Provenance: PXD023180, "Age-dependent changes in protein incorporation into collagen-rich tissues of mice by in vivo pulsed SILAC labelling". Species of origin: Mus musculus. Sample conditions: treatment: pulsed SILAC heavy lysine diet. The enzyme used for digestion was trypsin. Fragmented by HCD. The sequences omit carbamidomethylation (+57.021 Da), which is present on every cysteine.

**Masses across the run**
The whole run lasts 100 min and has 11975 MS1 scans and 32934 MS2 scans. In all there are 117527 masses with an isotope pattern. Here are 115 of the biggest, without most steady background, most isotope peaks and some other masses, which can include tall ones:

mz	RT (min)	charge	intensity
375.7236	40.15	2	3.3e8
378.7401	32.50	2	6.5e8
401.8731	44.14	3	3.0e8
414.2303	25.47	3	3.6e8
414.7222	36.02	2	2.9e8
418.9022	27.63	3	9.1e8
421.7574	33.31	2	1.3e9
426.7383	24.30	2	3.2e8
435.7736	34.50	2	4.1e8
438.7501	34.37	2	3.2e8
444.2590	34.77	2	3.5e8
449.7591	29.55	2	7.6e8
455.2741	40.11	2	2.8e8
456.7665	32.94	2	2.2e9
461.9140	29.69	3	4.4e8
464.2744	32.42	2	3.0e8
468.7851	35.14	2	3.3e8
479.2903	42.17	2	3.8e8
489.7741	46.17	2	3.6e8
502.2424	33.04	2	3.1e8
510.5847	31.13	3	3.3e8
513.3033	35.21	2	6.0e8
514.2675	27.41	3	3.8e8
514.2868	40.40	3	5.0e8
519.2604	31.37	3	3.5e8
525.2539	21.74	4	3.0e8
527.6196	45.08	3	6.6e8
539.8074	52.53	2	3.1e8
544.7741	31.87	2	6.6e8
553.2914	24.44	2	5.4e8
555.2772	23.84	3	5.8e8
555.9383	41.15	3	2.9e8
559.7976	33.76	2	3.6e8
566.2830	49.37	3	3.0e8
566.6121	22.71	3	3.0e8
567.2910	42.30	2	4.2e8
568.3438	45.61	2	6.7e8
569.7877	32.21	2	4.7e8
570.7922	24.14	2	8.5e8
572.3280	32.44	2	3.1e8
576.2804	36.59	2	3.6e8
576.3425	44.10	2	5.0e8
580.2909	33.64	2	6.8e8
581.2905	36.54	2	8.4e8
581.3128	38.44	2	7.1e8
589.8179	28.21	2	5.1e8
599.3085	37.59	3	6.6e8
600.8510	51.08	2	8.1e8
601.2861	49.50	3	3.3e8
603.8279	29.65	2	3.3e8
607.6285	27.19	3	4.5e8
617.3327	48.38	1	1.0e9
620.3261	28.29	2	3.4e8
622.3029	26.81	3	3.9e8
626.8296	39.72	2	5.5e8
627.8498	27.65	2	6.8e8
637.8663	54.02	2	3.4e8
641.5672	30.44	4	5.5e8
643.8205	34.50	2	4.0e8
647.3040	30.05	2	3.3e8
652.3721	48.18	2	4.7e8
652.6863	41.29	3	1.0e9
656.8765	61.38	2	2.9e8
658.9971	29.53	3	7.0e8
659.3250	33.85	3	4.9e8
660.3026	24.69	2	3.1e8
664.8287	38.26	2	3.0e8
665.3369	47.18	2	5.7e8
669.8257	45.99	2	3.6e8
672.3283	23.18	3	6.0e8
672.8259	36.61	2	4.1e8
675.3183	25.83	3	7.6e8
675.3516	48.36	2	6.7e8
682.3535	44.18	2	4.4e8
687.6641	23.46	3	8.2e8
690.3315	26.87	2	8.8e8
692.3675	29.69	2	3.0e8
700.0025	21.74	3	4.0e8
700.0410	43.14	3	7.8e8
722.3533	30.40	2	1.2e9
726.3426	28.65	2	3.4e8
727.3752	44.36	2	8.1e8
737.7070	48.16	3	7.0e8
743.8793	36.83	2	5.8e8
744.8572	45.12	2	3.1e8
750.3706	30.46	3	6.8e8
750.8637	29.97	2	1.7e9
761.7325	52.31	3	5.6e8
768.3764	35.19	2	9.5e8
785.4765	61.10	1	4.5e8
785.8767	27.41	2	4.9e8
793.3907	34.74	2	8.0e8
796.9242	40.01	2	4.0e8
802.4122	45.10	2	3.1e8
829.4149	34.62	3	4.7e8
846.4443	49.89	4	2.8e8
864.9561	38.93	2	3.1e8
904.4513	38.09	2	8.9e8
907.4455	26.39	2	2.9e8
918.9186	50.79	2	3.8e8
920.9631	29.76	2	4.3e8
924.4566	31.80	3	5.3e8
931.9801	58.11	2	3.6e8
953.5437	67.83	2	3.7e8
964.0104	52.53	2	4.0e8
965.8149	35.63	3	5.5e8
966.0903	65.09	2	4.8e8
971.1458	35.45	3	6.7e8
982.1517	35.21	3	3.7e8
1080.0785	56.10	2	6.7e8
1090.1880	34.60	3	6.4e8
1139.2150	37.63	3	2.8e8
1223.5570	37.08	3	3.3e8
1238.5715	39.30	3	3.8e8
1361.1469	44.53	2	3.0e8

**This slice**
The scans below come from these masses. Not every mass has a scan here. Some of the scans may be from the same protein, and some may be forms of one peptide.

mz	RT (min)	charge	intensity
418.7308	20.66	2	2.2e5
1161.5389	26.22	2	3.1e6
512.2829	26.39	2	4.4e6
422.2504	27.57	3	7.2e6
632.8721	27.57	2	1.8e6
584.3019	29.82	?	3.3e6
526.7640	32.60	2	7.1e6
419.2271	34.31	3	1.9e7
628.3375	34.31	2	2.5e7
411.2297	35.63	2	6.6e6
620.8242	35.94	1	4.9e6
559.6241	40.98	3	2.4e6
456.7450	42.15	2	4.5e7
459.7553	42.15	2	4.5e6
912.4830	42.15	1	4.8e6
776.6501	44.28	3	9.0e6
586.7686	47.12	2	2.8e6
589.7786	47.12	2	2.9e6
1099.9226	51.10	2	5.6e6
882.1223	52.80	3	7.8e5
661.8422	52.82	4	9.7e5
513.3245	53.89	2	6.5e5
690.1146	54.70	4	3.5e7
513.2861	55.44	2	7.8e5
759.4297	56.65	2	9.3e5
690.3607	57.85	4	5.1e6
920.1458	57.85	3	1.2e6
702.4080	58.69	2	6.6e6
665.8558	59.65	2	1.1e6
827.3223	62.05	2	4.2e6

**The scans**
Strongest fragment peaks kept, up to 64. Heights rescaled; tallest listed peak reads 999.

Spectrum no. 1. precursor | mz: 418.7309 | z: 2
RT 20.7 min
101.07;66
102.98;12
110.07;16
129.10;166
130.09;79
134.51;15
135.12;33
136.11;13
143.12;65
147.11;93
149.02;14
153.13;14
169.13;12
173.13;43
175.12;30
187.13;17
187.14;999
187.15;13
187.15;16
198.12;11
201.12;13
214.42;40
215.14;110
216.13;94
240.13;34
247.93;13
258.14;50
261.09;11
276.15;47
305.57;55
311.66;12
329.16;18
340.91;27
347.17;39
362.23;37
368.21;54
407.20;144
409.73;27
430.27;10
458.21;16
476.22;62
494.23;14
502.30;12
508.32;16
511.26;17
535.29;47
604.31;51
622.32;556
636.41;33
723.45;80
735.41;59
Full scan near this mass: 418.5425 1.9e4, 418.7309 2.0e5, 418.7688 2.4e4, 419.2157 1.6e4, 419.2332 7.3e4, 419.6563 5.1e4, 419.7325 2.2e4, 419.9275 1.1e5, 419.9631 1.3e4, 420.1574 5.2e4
Hits: {"TLSKMEK": "99%"}
Identified fragments: y1 at 147.11, y2 at 276.15, y3 at 407.20, y4 at 535.29, y5 at 622.32, y5 2+ at 311.66, y6 at 735.41, y6 2+ at 368.21, b2 at 215.14, b4 at 430.27, y1-H2O at 129.10, y1-NH3 at 130.09, y2-H2O at 258.14, y5-H2O at 604.31, a2 at 187.14, precursor-H2O 2+ at 409.73, int LS-CO at 173.13, int SK-H2O at 198.12, int LS at 201.12, int SK at 216.13, int ME at 261.09, int SKM-H2O at 329.16, int SKM at 347.17, int SKME at 476.22

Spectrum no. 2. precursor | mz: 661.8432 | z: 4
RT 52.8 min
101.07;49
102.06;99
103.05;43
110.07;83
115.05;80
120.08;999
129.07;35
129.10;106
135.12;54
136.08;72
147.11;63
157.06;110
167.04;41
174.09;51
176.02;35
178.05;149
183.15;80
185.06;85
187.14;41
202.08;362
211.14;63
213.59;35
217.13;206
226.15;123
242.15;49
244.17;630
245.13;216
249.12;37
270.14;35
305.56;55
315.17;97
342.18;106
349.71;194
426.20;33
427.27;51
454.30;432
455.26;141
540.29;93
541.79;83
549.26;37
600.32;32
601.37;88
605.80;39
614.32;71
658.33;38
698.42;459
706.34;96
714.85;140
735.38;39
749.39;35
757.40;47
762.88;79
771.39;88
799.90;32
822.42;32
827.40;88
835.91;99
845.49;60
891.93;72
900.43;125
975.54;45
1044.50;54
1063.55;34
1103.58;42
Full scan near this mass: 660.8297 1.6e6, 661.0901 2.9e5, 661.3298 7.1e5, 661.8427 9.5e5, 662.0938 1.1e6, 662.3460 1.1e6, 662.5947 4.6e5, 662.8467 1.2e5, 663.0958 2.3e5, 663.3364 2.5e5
Hits: {"SNLQQLHLEHNNLEEFPFPLPK": "99%"}
Identified fragments: y1 at 147.11, y2 at 244.17, y4 at 454.30, y5 at 601.37, y6 at 698.42, y6 2+ at 349.71, y7 at 845.49, y9 at 1103.58, b2 at 202.08, b3 at 315.17, b9 at 1063.55, b12 2+ at 714.85, b13 2+ at 771.39, b14 2+ at 835.91, b15 2+ at 900.43, y1-H2O at 129.10, y2-H2O at 226.15, y10-NH3 2+ at 600.32, b2-NH3 at 185.06, b4-NH3 at 426.20, b12-NH3 2+ at 706.34, b13-NH3 2+ at 762.88, b14-NH3 2+ at 827.40, b15-NH3 2+ at 891.93, a2 at 174.09, int PL-CO at 183.15, int PL at 211.14, int FP-CO at 217.13, int LQ at 242.15, int FP at 245.13, int PFP at 342.18, int PFPL at 455.26, Q immonium at 101.07, E immonium at 102.06, H immonium at 110.07, F immonium at 120.08

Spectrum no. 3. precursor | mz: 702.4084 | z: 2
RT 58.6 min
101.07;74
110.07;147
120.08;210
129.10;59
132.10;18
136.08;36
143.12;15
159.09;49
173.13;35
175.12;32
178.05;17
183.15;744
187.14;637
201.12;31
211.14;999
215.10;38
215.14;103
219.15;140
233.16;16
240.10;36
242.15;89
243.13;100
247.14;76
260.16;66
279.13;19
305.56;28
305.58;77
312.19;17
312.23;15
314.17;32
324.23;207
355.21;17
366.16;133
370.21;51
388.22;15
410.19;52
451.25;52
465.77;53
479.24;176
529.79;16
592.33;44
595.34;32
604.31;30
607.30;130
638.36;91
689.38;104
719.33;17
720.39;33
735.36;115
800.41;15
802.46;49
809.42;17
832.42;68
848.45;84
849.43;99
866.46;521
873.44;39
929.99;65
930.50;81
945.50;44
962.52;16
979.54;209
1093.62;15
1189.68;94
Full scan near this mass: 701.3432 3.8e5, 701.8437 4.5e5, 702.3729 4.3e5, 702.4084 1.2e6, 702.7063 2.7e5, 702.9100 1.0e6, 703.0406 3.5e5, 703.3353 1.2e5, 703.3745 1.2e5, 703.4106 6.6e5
Hits: {"TIPIIPMHIQQL": "99%"}
Identified fragments: y1 at 132.10, y2 at 260.16, y3 at 388.22, y5 at 638.36, y7 at 866.46, y8 at 979.54, y10 at 1189.68, y10 2+ at 595.34, b2 at 215.14, b3 at 312.19, y2-H2O at 242.15, y2-NH3 at 243.13, y3-H2O at 370.21, y7-NH3 at 849.43, y8-NH3 at 962.52, a2 at 187.14, int IPI at 324.23, int PMH at 366.16, int IPMH at 479.24, int PMHIQ at 607.30, int PIIPMH at 689.38, int PMHIQQ at 735.36, Q immonium at 101.07, H immonium at 110.07

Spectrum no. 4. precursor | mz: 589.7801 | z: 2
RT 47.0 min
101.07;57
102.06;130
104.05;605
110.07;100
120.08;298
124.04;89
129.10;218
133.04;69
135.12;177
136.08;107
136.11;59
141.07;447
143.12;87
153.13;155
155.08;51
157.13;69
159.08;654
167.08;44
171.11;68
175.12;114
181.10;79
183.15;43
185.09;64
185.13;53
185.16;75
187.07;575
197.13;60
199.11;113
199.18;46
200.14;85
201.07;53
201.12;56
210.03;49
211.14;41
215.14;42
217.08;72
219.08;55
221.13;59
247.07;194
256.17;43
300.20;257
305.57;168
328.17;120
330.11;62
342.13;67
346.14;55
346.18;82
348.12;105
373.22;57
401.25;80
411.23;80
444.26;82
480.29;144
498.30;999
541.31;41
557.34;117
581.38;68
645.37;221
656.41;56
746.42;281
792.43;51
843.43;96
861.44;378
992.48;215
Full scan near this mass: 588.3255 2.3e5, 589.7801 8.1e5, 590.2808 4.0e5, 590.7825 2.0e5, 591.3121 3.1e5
Hits: {"GEMDTFPTFK[+6.0201]": "99%"}
Identified fragments: y1 at 153.13, y2 at 300.20, y3 at 401.25, y4 at 498.30, y5 at 645.37, y6 at 746.42, y7 at 861.44, y8 at 992.48, b2 at 187.07, y1-H2O at 135.12, y1-NH3 at 136.11, y4-H2O at 480.29, y7-H2O at 843.43, a2 at 159.08, int PT-CO at 171.11, int PT-H2O at 181.10, int PT at 199.11, int DT at 217.08, int MD-CO at 219.08, int MD at 247.07, int TFP-H2O at 328.17, int MDT-H2O at 330.11, int TFP at 346.18, int MDT at 348.12, E immonium at 102.06, M immonium at 104.05, F immonium at 120.08

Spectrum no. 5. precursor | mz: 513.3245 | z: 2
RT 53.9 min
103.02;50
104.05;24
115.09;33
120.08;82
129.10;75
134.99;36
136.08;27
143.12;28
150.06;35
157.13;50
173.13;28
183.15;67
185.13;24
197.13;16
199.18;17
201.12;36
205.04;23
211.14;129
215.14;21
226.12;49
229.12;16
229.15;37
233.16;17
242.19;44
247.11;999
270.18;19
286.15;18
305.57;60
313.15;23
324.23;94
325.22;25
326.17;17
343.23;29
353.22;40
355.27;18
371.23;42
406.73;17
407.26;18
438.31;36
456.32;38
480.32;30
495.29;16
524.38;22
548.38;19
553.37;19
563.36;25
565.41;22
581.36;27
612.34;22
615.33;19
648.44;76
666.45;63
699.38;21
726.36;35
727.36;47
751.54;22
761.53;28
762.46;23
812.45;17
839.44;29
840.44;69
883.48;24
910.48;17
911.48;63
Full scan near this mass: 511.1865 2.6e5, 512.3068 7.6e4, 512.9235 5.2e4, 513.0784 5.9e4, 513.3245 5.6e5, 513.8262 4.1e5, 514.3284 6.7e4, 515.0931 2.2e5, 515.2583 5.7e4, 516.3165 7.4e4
Hits: {"LKTIPIIPM": "99%"}
Identified fragments: y1 at 150.06, y2 at 247.11, b2 at 242.19, b3 at 343.23, b4 at 456.32, b5 at 553.37, b6 at 666.45, b3-H2O at 325.22, b4-H2O at 438.31, b6-H2O at 648.44, b7-H2O at 761.53, int IP-CO at 183.15, int TI-H2O at 197.13, int IP at 211.14, int TI at 215.14, int IPI at 324.23, M immonium at 104.05

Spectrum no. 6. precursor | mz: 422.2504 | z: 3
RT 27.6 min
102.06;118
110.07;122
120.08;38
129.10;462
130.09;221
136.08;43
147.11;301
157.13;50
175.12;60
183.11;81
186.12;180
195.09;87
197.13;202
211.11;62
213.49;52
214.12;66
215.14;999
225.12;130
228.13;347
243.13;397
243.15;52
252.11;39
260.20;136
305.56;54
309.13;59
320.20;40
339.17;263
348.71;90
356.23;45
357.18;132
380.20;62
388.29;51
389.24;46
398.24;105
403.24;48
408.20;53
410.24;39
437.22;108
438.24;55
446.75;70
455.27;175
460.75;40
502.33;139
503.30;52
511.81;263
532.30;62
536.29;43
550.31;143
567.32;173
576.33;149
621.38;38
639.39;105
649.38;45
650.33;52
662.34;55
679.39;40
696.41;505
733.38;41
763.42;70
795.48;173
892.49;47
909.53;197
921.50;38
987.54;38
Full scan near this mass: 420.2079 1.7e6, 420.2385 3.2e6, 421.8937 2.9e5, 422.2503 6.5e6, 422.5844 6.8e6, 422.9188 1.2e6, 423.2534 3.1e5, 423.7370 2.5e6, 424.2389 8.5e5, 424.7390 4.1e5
Hits: {"IELNVGHNKLK": "99%"}
Identified fragments: y1 at 147.11, y2 at 260.20, y3 at 388.29, y4 at 502.33, y5 at 639.39, y5 2+ at 320.20, y6 at 696.41, y6 2+ at 348.71, y7 at 795.48, y7 2+ at 398.24, y8 at 909.53, y8 2+ at 455.27, y9 2+ at 511.81, y10 2+ at 576.33, b2 at 243.13, y1-H2O at 129.10, y1-NH3 at 130.09, y6-NH3 at 679.39, y8-NH3 at 892.49, y8-NH3 2+ at 446.75, y9-NH3 2+ at 503.30, y10-H2O 2+ at 567.32, b2-H2O at 225.12, b9-H2O at 987.54, a2 at 215.14, int NV-CO at 186.12, int GH at 195.09, int NV at 214.12, int LN at 228.13, int NK at 243.15, int HN at 252.11, int GHN at 309.13, int ELN-H2O at 339.17, int NKL at 356.23, int ELN at 357.18, int HNK at 380.20, int NVGH at 408.20, int GHNK at 437.22, E immonium at 102.06, H immonium at 110.07

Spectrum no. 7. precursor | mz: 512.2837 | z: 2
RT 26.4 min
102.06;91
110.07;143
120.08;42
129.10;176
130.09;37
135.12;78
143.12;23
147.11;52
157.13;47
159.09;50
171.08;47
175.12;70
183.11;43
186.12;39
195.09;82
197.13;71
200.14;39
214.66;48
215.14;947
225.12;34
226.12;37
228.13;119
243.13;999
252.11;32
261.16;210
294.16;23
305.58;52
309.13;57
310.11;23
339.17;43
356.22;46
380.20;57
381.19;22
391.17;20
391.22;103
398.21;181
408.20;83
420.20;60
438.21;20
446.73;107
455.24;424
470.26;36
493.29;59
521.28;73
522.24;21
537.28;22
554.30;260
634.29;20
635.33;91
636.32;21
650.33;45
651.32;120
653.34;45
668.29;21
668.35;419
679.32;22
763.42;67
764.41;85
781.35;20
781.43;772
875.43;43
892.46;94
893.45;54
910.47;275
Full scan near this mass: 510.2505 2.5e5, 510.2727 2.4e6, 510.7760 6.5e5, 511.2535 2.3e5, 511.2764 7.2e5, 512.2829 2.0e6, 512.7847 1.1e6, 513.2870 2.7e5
Compared with scan 6, the neutral mass is about 241.18 Da lighter. Recurring here: scan 6's b2 and y1. Moved by the same mass: scan 6's y4 to 261.16 (y2 here), y5 to 398.21 (y3 here), y6 to 455.24 (y4 here), y7 to 554.30 (y5 here), y8 to 668.35 (y6 here).
Hits: {"IELNVGHNK": "99%"}
Identified fragments: y1 at 147.11, y2 at 261.16, y3 at 398.21, y4 at 455.24, y5 at 554.30, y6 at 668.35, y7 at 781.43, y7 2+ at 391.22, y8 at 910.47, b2 at 243.13, b3 at 356.22, b4 at 470.26, y1-H2O at 129.10, y1-NH3 at 130.09, y3-H2O at 380.20, y3-NH3 at 381.19, y4-NH3 at 438.21, y5-NH3 at 537.28, y6-NH3 at 651.32, y8-H2O at 892.46, y8-NH3 at 893.45, y8-H2O 2+ at 446.73, b2-H2O at 225.12, a2 at 215.14, int GH at 195.09, int LN-CO at 200.14, int LN at 228.13, int HN at 252.11, int VGH at 294.16, int GHN at 309.13, int NVGH at 408.20, E immonium at 102.06, H immonium at 110.07

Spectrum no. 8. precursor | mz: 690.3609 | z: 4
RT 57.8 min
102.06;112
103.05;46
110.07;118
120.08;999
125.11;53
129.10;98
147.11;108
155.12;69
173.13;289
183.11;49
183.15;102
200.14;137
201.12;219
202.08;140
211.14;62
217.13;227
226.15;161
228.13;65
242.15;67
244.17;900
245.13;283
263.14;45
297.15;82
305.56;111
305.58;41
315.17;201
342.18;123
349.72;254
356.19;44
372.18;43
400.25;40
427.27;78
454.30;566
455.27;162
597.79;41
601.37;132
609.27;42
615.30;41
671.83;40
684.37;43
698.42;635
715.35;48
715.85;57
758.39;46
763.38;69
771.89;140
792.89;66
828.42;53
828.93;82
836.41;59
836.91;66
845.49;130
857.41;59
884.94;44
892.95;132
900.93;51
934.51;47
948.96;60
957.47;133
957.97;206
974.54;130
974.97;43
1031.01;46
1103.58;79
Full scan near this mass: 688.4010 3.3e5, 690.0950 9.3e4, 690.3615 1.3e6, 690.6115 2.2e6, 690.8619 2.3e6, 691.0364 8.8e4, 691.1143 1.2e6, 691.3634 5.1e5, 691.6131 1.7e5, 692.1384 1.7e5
Hits: {"LSNLQQLHLEHNN[+0.9840]LEEFPFPLPK": "45%", "LSNLQQLHLEHN[+0.9840]NLEEFPFPLPK": "45%"}
The site of the modification is ambiguous.
Identified fragments, taking the likeliest candidate: y1 at 147.11, y2 at 244.17, y4 at 454.30, y5 at 601.37, y6 at 698.42, y6 2+ at 349.72, y7 at 845.49, y8 at 974.54, y9 at 1103.58, b2 at 201.12, b3 at 315.17, b6 at 684.37, b8 at 934.51, b13 2+ at 771.89, b14 2+ at 828.42, b15 2+ at 892.95, b16 2+ at 957.47, b17 2+ at 1031.01, y1-H2O at 129.10, y2-H2O at 226.15, b2-H2O at 183.11, b3-H2O at 297.15, b13-NH3 2+ at 763.38, b16-NH3 2+ at 948.96, a2 at 173.13, int PL-CO at 183.15, int NL-CO at 200.14, int SN at 202.08, int PL at 211.14, int FP-CO at 217.13, int NL at 228.13, int LQ at 242.15, int FP at 245.13, int PFP at 342.18, int NLQ at 356.19, int LEE at 372.18, int PFPL at 455.27, E immonium at 102.06, H immonium at 110.07, F immonium at 120.08, b16 2+ iso1 at 957.97

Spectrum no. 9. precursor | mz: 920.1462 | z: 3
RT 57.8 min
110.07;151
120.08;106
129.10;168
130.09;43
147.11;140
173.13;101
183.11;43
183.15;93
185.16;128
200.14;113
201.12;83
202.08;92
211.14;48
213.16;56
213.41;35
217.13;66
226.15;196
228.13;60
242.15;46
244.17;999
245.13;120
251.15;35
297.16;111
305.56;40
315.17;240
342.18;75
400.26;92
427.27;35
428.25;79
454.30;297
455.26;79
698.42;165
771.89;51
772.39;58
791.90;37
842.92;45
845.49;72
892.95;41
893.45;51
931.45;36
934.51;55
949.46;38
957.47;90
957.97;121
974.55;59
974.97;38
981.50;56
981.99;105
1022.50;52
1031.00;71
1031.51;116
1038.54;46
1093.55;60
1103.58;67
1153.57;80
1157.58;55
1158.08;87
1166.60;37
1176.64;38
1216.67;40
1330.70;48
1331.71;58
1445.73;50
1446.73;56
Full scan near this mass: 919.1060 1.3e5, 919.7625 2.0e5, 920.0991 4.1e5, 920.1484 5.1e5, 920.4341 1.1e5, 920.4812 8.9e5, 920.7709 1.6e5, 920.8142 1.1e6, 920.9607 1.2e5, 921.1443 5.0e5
Against scan 2, the neutral mass is about 114.07 Da heavier. The peaks in common include that scan's y1, y2, y4, y6, y7 and y9. Moved by the same mass, divided by the ion's charge: scan 2's b12 2+ to 771.89 (b13 2+ here), b14 2+ to 892.95 (b15 2+ here), b15 2+ to 957.47 (b16 2+ here).
Hits: {"LSNLQQLHLEHN[+0.9840]NLEEFPFPLPK": "80%", "LSNLQQLHLEHNN[+0.9840]LEEFPFPLPK": "20%"}
The site of the modification is ambiguous.
Identified fragments, taking the likeliest candidate: y1 at 147.11, y2 at 244.17, y4 at 454.30, y6 at 698.42, y7 at 845.49, y9 at 1103.58, y10 at 1216.67, y11 at 1330.70, y12 at 1445.73, y13 2+ at 791.90, y16 2+ at 981.50, b2 at 201.12, b3 at 315.17, b4 at 428.25, b8 at 934.51, b10 at 1176.64, b13 2+ at 771.89, b15 2+ at 892.95, b16 2+ at 957.47, b17 2+ at 1031.00, y1-H2O at 129.10, y1-NH3 at 130.09, y2-H2O at 226.15, y18-NH3 2+ at 1093.55, y19-NH3 2+ at 1157.58, b2-H2O at 183.11, b3-H2O at 297.16, b17-NH3 2+ at 1022.50, a2 at 173.13, a4 at 400.26, int PL-CO at 183.15, int NL-CO at 200.14, int SN at 202.08, int PL at 211.14, int FP-CO at 217.13, int NL at 228.13, int LQ at 242.15, int FP at 245.13, int LH at 251.15, int PFP at 342.18, int PFPL at 455.26, H immonium at 110.07, F immonium at 120.08, b13 2+ iso1 at 772.39, b15 2+ iso1 at 893.45, b16 2+ iso1 at 957.97, y16 2+ iso1 at 981.99, b17 2+ iso1 at 1031.51, y19-NH3 2+ iso1 at 1158.08, y11 iso1 at 1331.71, y12 iso1 at 1446.73

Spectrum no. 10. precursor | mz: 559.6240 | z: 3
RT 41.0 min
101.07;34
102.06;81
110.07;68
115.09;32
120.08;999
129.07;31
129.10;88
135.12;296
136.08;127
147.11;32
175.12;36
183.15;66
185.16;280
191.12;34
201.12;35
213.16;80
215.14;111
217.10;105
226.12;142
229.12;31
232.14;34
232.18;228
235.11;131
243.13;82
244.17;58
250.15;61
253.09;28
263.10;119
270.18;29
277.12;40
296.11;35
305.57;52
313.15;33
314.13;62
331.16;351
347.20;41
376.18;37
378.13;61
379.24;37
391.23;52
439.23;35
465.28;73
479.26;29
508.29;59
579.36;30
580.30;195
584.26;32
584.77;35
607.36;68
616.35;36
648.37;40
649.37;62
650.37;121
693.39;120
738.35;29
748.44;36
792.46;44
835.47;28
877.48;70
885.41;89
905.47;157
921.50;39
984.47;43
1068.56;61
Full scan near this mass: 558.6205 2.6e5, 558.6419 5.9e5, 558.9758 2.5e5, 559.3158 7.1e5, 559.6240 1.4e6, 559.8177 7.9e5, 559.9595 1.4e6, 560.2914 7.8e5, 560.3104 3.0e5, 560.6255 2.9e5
Hits: {"FDDPK[+6.0201]FEVIDK[+6.0201]PQS": "99%"}
Identified fragments: y3 at 331.16, y4 at 465.28, y5 at 580.30, y6 at 693.39, y6 2+ at 347.20, y7 at 792.46, y8 at 921.50, y9 at 1068.56, y11 2+ at 650.37, b2 at 263.10, b3 at 378.13, b7 at 885.41, b8 at 984.47, y3-H2O at 313.15, y3-NH3 at 314.13, a2 at 235.11, int VI-CO at 185.16, int EV-CO at 201.12, int VI at 213.16, int PQ at 226.12, int EV at 229.12, int PK[+6.0201] at 232.18, int DK[+6.0201] at 250.15, int FE at 277.12, int FEV at 376.18, int PK[+6.0201]F at 379.24, int PK[+6.0201]FE at 508.29, int PK[+6.0201]FEV at 607.36, Q immonium at 101.07, E immonium at 102.06, F immonium at 120.08

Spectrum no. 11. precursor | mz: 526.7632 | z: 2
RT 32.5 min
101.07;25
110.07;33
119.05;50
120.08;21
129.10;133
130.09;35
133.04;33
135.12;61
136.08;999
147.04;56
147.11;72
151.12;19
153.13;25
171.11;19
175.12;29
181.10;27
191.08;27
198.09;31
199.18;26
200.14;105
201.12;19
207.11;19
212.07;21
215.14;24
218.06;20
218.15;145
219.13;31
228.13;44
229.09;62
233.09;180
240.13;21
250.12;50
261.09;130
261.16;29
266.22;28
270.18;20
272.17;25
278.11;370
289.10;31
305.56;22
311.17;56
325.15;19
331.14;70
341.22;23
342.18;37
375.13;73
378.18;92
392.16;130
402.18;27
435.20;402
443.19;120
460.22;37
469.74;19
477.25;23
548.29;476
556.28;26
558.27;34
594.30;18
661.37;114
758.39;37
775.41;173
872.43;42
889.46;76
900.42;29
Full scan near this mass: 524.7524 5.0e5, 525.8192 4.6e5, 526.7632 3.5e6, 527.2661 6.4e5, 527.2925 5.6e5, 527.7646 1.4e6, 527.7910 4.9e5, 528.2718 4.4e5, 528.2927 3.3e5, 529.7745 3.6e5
Hits: {"YNNILGCAK": "99%"}
Identified fragments: y1 at 147.11, y2 at 218.15, y3 at 378.18, y4 at 435.20, y5 at 548.29, y6 at 661.37, y7 at 775.41, y8 at 889.46, b2 at 278.11, b3 at 392.16, y1-H2O at 129.10, y1-NH3 at 130.09, y2-H2O at 200.14, y2-NH3 at 201.12, y7-NH3 at 758.39, y8-NH3 at 872.43, b2-NH3 at 261.09, b3-NH3 at 375.13, a2 at 250.12, int LG at 171.11, int GC at 218.06, int NI at 228.13, int NN at 229.09, int GCA at 289.10, int LGC at 331.14, int NIL at 341.22, int NNI at 342.18, int LGCA at 402.18, C(cam) immonium at 133.04, Y immonium at 136.08

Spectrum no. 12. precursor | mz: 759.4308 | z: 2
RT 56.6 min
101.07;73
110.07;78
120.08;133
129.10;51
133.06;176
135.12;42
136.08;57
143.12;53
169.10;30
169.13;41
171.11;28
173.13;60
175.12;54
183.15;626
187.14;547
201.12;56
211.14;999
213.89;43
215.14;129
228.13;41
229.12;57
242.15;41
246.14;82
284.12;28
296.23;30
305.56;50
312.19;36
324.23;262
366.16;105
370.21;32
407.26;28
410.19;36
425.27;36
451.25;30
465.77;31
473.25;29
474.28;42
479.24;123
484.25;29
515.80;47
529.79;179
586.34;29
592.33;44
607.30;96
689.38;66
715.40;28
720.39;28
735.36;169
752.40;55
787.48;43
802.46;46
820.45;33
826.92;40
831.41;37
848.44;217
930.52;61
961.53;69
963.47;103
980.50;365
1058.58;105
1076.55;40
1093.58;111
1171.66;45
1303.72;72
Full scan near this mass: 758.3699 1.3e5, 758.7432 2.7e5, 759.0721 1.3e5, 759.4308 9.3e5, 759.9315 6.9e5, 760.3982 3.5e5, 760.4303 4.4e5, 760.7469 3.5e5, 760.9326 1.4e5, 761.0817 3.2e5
Compared with scan 3, the neutral mass is about 114.04 Da heavier. The peaks in common include that scan's b2 and b3. Moved by the same mass: scan 3's y1 to 246.14 (y2 here), y5 to 752.40 (y6 here), y7 to 980.50 (y8 here), y8 to 1093.58 (y9 here), y10 to 1303.72 (y11 here).
Hits: {"TIPIIPMHIQQLN": "99%"}
Identified fragments: y1 at 133.06, y2 at 246.14, y6 at 752.40, y8 at 980.50, y9 at 1093.58, y11 at 1303.72, b2 at 215.14, b3 at 312.19, b4 at 425.27, y2-H2O at 228.13, y2-NH3 at 229.12, y4-H2O at 484.25, y8-NH3 at 963.47, y9-NH3 at 1076.55, b4-H2O at 407.26, a2 at 187.14, int IPI at 324.23, int PMH at 366.16, int IQQ at 370.21, int IPMH at 479.24, int PMHIQ at 607.30, int PIIPMH at 689.38, int PMHIQQ at 735.36, Q immonium at 101.07, H immonium at 110.07

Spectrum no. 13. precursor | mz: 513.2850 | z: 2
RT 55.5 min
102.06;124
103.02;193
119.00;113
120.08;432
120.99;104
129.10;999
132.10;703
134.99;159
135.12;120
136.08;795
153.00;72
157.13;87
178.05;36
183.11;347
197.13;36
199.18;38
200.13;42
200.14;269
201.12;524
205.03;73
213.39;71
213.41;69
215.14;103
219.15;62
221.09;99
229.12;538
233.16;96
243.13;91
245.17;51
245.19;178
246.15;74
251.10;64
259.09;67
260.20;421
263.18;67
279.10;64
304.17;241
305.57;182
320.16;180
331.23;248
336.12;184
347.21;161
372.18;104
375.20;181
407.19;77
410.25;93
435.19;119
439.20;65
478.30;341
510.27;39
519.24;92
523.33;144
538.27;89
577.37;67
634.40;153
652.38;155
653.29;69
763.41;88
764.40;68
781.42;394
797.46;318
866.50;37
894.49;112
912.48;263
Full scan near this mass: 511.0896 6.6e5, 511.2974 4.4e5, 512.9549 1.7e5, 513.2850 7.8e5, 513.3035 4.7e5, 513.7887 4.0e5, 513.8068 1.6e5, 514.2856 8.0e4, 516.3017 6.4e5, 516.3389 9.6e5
Hits: {"IDYGVFAKL": "99%"}
Identified fragments: y1 at 132.10, y2 at 260.20, y3 at 331.23, y4 at 478.30, y5 at 577.37, y6 at 634.40, y7 at 797.46, y8 at 912.48, b2 at 229.12, a2 at 201.12, int AK at 200.14, int YG at 221.09, int DY-CO at 251.10, int DY at 279.10, int GVF at 304.17, int YGV at 320.16, int DYG at 336.12, int FAK at 347.21, int GVFA at 375.20, int DYGV at 435.19, F immonium at 120.08, Y immonium at 136.08

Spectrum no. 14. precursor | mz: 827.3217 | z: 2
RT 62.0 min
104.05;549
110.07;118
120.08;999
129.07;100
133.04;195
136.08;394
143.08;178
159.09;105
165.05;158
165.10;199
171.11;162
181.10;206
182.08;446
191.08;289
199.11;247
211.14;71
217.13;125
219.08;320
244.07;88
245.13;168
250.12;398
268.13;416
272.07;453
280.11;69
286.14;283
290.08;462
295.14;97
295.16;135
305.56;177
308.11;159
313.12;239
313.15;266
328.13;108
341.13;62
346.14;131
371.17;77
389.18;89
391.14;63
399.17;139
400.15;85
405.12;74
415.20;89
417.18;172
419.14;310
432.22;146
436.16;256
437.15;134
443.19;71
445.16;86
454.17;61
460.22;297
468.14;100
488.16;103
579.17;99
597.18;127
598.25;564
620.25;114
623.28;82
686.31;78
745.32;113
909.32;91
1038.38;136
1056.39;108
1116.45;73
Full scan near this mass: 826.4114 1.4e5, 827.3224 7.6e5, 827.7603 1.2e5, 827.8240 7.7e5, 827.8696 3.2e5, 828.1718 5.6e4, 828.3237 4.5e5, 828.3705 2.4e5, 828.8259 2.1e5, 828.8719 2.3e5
Hits: {"ECFCPTNFPTSMY": "99%"}
Identified fragments: y1 at 182.08, y2 at 313.12, y3 at 400.15, y5 at 598.25, y6 at 745.32, b2 at 290.08, b3 at 437.15, b4 at 597.18, b7 at 909.32, b8 at 1056.39, b2-H2O at 272.07, b3-H2O at 419.14, b4-H2O at 579.17, b8-H2O at 1038.38, int PT-CO at 171.11, int PT-H2O at 181.10, int SM-CO at 191.08, int PT at 199.11, int FP-CO at 217.13, int SM at 219.08, int FP at 245.13, int PTS-H2O at 268.13, int CF-CO at 280.11, int PTS at 286.14, int PTN-H2O at 295.14, int CF at 308.11, int PTN at 313.15, int PTSM at 417.18, int PTNF at 460.22, int CFC at 468.14, M immonium at 104.05, F immonium at 120.08, C(cam) immonium at 133.04, Y immonium at 136.08

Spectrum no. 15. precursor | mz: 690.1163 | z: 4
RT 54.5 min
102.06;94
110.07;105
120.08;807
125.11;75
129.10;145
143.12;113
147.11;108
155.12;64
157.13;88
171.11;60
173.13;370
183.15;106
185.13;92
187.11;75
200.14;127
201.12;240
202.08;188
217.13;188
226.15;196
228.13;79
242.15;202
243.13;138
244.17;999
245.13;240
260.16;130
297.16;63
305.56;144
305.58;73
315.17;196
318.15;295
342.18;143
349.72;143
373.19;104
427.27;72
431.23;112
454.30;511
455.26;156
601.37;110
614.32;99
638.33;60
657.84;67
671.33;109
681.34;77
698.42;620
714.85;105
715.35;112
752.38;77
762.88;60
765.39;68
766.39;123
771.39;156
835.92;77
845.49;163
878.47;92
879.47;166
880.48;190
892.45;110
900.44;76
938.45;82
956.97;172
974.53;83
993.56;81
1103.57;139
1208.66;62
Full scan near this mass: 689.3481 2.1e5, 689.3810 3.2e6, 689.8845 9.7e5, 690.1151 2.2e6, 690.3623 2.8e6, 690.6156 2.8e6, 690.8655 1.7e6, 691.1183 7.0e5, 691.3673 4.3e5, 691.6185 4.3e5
Against scan 2, this peptide measures about 113.09 Da heavier. Shared peaks include scan 2's y1, y2, y4, y5, y6, y6 2+, y7 and y9. Moved by the same mass, divided by the ion's charge: scan 2's b2 to 315.17 (b3 here), b12 2+ to 771.39 (b13 2+ here), b14 2+ to 892.45 (b15 2+ here), b15 2+ to 956.97 (b16 2+ here).
Hits: {"LSNLQQLHLEHNNLEEFPFPLPK": "99%"}
Identified fragments: y1 at 147.11, y2 at 244.17, y4 at 454.30, y5 at 601.37, y6 at 698.42, y6 2+ at 349.72, y7 at 845.49, y8 at 974.53, y9 at 1103.57, b2 at 201.12, b3 at 315.17, b13 2+ at 771.39, b15 2+ at 892.45, b16 2+ at 956.97, b16 3+ at 638.33, y1-H2O at 129.10, y2-H2O at 226.15, b3-H2O at 297.16, b13-NH3 2+ at 762.88, a2 at 173.13, int NL-CO at 200.14, int SN at 202.08, int FP-CO at 217.13, int NL at 228.13, int LQ at 242.15, int LE at 243.13, int FP at 245.13, int PFP at 342.18, int PFPL at 455.26, E immonium at 102.06, H immonium at 110.07, F immonium at 120.08

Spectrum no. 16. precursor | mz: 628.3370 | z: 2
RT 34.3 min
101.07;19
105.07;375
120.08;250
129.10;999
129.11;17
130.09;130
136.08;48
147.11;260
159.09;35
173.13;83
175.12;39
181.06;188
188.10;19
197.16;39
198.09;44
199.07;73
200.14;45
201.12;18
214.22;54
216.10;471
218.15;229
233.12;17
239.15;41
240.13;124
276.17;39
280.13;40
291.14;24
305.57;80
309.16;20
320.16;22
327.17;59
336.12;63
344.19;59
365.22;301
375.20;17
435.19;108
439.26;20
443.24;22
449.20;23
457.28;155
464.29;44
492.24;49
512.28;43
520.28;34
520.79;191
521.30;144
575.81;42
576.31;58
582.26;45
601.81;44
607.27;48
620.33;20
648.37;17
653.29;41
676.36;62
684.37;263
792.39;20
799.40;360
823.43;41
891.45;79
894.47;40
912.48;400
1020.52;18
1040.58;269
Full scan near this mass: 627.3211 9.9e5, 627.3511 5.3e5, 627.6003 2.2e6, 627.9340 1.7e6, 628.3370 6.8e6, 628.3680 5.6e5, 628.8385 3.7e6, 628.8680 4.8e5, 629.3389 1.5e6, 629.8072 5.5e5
Hits: {"SQKIDYGVFAK": "99%"}
Identified fragments: y1 at 147.11, y2 at 218.15, y3 at 365.22, y4 at 464.29, y5 at 521.30, y6 at 684.37, y7 at 799.40, y8 at 912.48, y9 at 1040.58, y9 2+ at 520.79, b2 at 216.10, b3 at 344.19, b4 at 457.28, b7 at 792.39, b8 at 891.45, y1-H2O at 129.10, y1-NH3 at 130.09, y2-H2O at 200.14, y2-NH3 at 201.12, y8-H2O at 894.47, y9-NH3 2+ at 512.28, y10-H2O 2+ at 575.81, y10-NH3 2+ at 576.31, b2-H2O at 198.09, b2-NH3 at 199.07, b3-NH3 at 327.17, b4-H2O at 439.26, b9-H2O at 1020.52, a2 at 188.10, int YGV at 320.16, int DYG at 336.12, int GVFA at 375.20, int DYGV at 435.19, int IDYG at 449.20, int KIDY at 520.28, Q immonium at 101.07, F immonium at 120.08, Y immonium at 136.08

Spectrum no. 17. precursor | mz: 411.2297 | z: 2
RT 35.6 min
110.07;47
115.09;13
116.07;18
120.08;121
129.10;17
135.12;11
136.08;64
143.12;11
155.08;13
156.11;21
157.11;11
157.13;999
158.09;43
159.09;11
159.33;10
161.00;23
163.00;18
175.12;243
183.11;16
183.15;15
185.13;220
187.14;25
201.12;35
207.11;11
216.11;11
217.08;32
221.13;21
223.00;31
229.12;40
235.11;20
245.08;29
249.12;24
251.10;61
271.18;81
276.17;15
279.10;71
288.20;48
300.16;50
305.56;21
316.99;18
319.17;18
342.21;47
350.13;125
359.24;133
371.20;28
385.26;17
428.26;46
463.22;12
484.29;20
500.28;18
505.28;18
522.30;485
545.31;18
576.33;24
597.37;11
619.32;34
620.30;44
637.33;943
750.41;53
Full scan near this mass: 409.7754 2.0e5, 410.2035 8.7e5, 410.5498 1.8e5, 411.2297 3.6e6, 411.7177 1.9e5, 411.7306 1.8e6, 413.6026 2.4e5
Hits: {"ALDFLSR": "40%", "ALADYIR": "30%", "ALDFSLR": "5%"}
Identified fragments, taking the likeliest candidate: y1 at 175.12, y4 at 522.30, y5 at 637.33, y6 at 750.41, b2 at 185.13, b3 at 300.16, y1-H2O at 157.11, y1-NH3 at 158.09, y4-NH3 at 505.28, y5-H2O at 619.32, y5-NH3 at 620.30, a2 at 157.13, int LS-H2O at 183.11, int LS at 201.12, int LD at 229.12, int DFLS at 463.22, F immonium at 120.08
Another precursor seems to contribute: RVDLIHDLPR/3 at m/z 411.91, with b3 at 371.20, y3 at 385.26, b4 at 484.29, y4 at 500.28, b5 at 597.37

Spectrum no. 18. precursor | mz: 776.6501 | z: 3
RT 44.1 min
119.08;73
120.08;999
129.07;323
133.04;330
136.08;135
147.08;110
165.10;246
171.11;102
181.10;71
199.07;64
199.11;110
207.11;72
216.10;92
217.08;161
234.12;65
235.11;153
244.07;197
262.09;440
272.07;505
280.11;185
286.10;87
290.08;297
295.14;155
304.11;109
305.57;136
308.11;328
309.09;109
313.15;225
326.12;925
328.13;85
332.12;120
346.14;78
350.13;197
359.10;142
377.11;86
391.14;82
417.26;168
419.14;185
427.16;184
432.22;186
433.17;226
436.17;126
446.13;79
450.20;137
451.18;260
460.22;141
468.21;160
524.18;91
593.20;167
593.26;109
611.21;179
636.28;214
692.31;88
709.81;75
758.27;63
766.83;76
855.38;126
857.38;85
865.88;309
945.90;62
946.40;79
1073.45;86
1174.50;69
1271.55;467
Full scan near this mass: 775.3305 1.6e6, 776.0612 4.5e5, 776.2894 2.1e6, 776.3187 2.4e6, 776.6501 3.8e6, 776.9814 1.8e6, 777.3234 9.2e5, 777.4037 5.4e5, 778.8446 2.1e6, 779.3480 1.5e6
Hits: {"ECFCPTNFPTSMYCDNRK with an M+1 precursor": "99%"}
Identified fragments: y3 at 417.26, y5 at 692.31, y6 at 855.38, y8 at 1073.45, y9 at 1174.50, y10 at 1271.55, y10 2+ at 636.28, y11 2+ at 709.81, y12 2+ at 766.83, y14 2+ at 865.88, y15 2+ at 945.90, b2 at 290.08, y14-NH3 2+ at 857.38, b2-H2O at 272.07, b3-H2O at 419.14, a2 at 262.09, int PTN-H2O at 295.14, int PTN at 313.15, int PTNF at 460.22, F immonium at 120.08, C(cam) immonium at 133.04, Y immonium at 136.08, y15 2+ iso1 at 946.40

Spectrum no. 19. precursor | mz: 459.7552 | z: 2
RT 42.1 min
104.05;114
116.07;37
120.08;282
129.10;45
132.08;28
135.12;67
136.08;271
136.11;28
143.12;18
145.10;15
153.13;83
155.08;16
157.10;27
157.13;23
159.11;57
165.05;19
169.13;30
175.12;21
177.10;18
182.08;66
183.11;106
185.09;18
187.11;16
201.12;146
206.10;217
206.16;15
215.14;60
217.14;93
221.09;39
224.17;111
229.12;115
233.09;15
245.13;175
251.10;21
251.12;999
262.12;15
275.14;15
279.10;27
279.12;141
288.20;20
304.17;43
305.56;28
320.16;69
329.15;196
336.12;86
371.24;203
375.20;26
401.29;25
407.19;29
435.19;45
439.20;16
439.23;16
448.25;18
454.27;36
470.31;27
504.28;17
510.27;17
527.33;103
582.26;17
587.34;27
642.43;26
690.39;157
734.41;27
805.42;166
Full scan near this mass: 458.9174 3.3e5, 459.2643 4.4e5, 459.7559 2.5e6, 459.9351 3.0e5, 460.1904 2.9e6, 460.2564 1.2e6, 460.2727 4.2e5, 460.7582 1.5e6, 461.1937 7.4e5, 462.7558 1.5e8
Relative to scan 13, this peptide measures about 107.06 Da lighter. Recurring here: that scan's b2. Moved by the same mass: scan 13's y2 to 153.13 (y1 here), y3 to 224.17 (y2 here), y4 to 371.24 (y3 here), y5 to 470.31 (y4 here), y6 to 527.33 (y5 here).
Hits: {"IDYGVFAK[+6.0201]": "99%"}
Identified fragments: y1 at 153.13, y2 at 224.17, y3 at 371.24, y4 at 470.31, y5 at 527.33, y6 at 690.39, y7 at 805.42, b2 at 229.12, y1-H2O at 135.12, y1-NH3 at 136.11, y2-H2O at 206.16, a2 at 201.12, int GVF at 304.17, int YGV at 320.16, int DYG at 336.12, int GVFA at 375.20, int DYGV at 435.19, F immonium at 120.08, Y immonium at 136.08

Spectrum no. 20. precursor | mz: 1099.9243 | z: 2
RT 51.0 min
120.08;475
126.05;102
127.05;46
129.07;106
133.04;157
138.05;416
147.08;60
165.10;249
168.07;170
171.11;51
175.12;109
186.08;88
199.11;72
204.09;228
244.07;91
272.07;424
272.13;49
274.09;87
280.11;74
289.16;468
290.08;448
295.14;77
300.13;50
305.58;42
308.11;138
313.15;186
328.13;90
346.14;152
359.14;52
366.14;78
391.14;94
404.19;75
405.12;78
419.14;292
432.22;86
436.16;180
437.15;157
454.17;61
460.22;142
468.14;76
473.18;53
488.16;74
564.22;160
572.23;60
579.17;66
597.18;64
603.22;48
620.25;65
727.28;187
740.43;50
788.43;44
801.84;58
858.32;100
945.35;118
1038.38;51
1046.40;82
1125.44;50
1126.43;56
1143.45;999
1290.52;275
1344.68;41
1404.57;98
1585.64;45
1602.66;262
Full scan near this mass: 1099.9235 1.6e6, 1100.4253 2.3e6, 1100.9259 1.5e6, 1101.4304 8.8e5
Against scan 14, the neutral mass is about 545.21 Da heavier. The peaks in common include scan 14's b2, b3 and b4. Moved by the same mass: scan 14's y1 to 727.28 (y5 here), y2 to 858.32 (y6 here), y3 to 945.35 (y7 here), y5 to 1143.45 (y9 here), y6 to 1290.52 (y10 here).
Hits: {"ECFCPTNFPTSMYCDNR": "99%"}
Identified fragments: y1 at 175.12, y2 at 289.16, y3 at 404.19, y4 at 564.22, y5 at 727.28, y6 at 858.32, y7 at 945.35, y8 at 1046.40, y9 at 1143.45, y9 2+ at 572.23, y10 at 1290.52, y11 at 1404.57, y13 at 1602.66, y13 2+ at 801.84, b2 at 290.08, b3 at 437.15, b4 at 597.18, y2-NH3 at 272.13, y9-H2O at 1125.44, y9-NH3 at 1126.43, y13-NH3 at 1585.64, b2-H2O at 272.07, b3-H2O at 419.14, b4-H2O at 579.17, b8-H2O at 1038.38, int PT-CO at 171.11, int PT at 199.11, int CF-CO at 280.11, int PTN-H2O at 295.14, int CF at 308.11, int PTN at 313.15, int CPT at 359.14, int PTNF at 460.22, int CFC at 468.14, int CPTN at 473.18, F immonium at 120.08, C(cam) immonium at 133.04

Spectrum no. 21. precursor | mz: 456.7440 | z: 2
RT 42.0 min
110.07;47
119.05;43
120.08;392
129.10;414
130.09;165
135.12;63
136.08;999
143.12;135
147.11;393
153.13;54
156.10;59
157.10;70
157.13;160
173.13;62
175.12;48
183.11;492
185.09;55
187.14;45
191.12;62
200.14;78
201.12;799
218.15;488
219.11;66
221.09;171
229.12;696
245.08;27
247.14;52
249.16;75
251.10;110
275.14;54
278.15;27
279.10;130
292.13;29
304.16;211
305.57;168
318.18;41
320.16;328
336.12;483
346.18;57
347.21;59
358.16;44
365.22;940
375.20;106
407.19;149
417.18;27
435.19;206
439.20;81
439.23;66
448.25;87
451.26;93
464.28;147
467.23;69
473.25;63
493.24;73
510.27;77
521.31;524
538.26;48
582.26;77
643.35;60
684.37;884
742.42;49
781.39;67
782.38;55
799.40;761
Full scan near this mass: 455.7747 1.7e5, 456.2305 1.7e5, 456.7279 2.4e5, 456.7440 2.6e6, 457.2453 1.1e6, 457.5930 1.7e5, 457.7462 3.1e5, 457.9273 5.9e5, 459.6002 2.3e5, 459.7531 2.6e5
Compared with scan 19, this peptide measures about 6.02 Da lighter. Recurring here: that scan's b2. Shifted by that mass: scan 19's y1 to 147.11, y2 to 218.15, y3 to 365.22, y4 to 464.28, y5 to 521.31.
Hits: {"IDYGVFAK": "99%"}
Identified fragments: y1 at 147.11, y2 at 218.15, y3 at 365.22, y4 at 464.28, y5 at 521.31, y6 at 684.37, y7 at 799.40, b2 at 229.12, y1-H2O at 129.10, y1-NH3 at 130.09, y2-H2O at 200.14, y3-H2O at 347.21, y7-H2O at 781.39, a2 at 201.12, int GV at 157.10, int FA-CO at 191.12, int FA at 219.11, int YG at 221.09, int VF at 247.14, int DY-CO at 251.10, int DY at 279.10, int GVF at 304.16, int VFA at 318.18, int YGV at 320.16, int DYG at 336.12, int GVFA at 375.20, int DYGV at 435.19, int YGVF at 467.23, F immonium at 120.08, Y immonium at 136.08

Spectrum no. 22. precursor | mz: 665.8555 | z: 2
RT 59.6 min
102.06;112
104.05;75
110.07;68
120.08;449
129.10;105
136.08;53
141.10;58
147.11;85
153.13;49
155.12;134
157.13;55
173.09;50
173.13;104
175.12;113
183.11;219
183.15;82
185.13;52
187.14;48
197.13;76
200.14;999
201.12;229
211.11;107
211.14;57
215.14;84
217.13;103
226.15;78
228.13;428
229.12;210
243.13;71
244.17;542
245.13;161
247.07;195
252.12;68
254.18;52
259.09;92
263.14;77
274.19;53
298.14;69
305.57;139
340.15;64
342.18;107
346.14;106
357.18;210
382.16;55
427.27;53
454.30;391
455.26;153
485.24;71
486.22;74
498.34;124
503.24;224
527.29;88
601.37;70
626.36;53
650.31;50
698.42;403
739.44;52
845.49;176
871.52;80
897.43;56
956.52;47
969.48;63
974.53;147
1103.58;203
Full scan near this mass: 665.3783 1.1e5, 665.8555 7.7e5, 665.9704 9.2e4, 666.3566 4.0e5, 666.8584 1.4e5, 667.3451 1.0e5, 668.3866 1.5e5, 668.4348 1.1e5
Compared with scan 2, this peptide measures about 1313.65 Da lighter. Recurring here: scan 2's y1, y2, y4, y5, y6, y7 and y9.
Hits: {"NLEEFPFPLPK": "99%"}
Identified fragments: y1 at 147.11, y2 at 244.17, y4 at 454.30, y5 at 601.37, y6 at 698.42, y7 at 845.49, y8 at 974.53, y9 at 1103.58, b2 at 228.13, b3 at 357.18, b4 at 486.22, y1-H2O at 129.10, y2-H2O at 226.15, y8-H2O at 956.52, b2-NH3 at 211.11, b3-NH3 at 340.15, a2 at 200.14, int PL-CO at 183.15, int PL at 211.14, int LE-CO at 215.14, int FP-CO at 217.13, int LE at 243.13, int FP at 245.13, int EE at 259.09, int PFP at 342.18, int PFPL at 455.26, E immonium at 102.06, F immonium at 120.08

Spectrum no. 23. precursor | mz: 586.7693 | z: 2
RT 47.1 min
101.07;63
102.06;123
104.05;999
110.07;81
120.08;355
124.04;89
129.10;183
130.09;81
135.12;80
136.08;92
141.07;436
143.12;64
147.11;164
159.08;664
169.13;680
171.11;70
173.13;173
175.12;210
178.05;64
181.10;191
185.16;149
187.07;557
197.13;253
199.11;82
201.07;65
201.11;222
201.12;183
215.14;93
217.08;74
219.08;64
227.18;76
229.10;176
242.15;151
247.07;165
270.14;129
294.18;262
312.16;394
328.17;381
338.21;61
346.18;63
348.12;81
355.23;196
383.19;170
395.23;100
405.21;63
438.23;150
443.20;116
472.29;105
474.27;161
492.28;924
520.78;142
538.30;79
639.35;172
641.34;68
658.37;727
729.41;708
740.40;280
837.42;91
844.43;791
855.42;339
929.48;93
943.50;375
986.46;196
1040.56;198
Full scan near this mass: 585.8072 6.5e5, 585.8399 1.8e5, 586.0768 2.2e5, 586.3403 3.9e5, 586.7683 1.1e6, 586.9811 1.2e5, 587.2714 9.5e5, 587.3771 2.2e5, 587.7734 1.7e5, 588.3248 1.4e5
Against scan 4, this peptide measures about 6.02 Da lighter. Shared peaks include scan 4's b2. Shifted by that mass: that scan's y1 to 147.11, y2 to 294.18, y3 to 395.23, y4 to 492.28, y5 to 639.35.
Hits: {"GEMDTFPTFK": "99%"}
Identified fragments: y1 at 147.11, y2 at 294.18, y3 at 395.23, y4 at 492.28, y5 at 639.35, y6 at 740.40, y7 at 855.42, y8 at 986.46, b2 at 187.07, y1-H2O at 129.10, y1-NH3 at 130.09, y4-H2O at 474.27, y7-H2O at 837.42, a2 at 159.08, int TFP-H2O at 328.17, int TFP at 346.18, int MDT at 348.12, E immonium at 102.06, M immonium at 104.05, F immonium at 120.08

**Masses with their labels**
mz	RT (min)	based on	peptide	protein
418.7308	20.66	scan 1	TLSKMEK	Omd
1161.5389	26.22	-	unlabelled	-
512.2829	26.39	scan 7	IELNVGHNK	Omd
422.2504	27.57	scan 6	IELNVGHNKLK	Omd
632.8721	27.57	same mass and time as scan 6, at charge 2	IELNVGHNKLK	Omd
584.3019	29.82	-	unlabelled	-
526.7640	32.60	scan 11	YNNILGCAK	Omd
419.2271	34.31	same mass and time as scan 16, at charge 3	SQKIDYGVFAK	Omd
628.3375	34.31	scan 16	SQKIDYGVFAK	Omd
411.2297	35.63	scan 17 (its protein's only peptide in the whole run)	ALDFLSR (only a guess)	Brca2, if the peptide is right (rests on one peptide)
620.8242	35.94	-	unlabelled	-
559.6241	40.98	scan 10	FDDPK[+6.0201]FEVIDK[+6.0201]PQS	Atp5pf
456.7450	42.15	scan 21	IDYGVFAK	Omd
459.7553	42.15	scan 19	IDYGVFAK[+6.0201]	Omd
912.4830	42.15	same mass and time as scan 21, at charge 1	IDYGVFAK	Omd
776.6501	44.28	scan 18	ECFCPTNFPTSMYCDNRK with an M+1 precursor	Omd
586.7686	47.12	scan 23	GEMDTFPTFK	Atp5pf
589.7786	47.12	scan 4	GEMDTFPTFK[+6.0201]	Atp5pf
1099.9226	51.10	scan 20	ECFCPTNFPTSMYCDNR	Omd
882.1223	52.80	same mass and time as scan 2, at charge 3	SNLQQLHLEHNNLEEFPFPLPK	Omd
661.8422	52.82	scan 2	SNLQQLHLEHNNLEEFPFPLPK	Omd
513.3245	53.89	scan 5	LKTIPIIPM	Omd
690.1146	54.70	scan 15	LSNLQQLHLEHNNLEEFPFPLPK	Omd
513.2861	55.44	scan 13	IDYGVFAKL	Omd
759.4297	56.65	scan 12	TIPIIPMHIQQLN	Omd
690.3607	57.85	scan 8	LSNLQQLHLEHNN[+0.9840]LEEFPFPLPK (site uncertain)	Omd
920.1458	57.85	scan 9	LSNLQQLHLEHN[+0.9840]NLEEFPFPLPK (site uncertain)	Omd
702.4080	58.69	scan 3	TIPIIPMHIQQL	Omd
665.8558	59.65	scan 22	NLEEFPFPLPK	Omd
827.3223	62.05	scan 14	ECFCPTNFPTSMY	Omd

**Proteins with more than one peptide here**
- Scans 1, 2, 3, 5, 6, 7, 8, 9, 11, 12, 13, 14, 15, 16, 18, 19, 20, 21 and 22: 16 peptides of Osteomodulin (Omd, O35103). These scans cover residues 56-97, 129-162, 207-213 and 283-293 of its 423 residues.
- Scans 4, 10 and 23: 2 peptides of ATP synthase peripheral stalk subunit F6, mitochondrial (Atp5pf, P97450). These scans cover residues 85-108 of its 108 residues.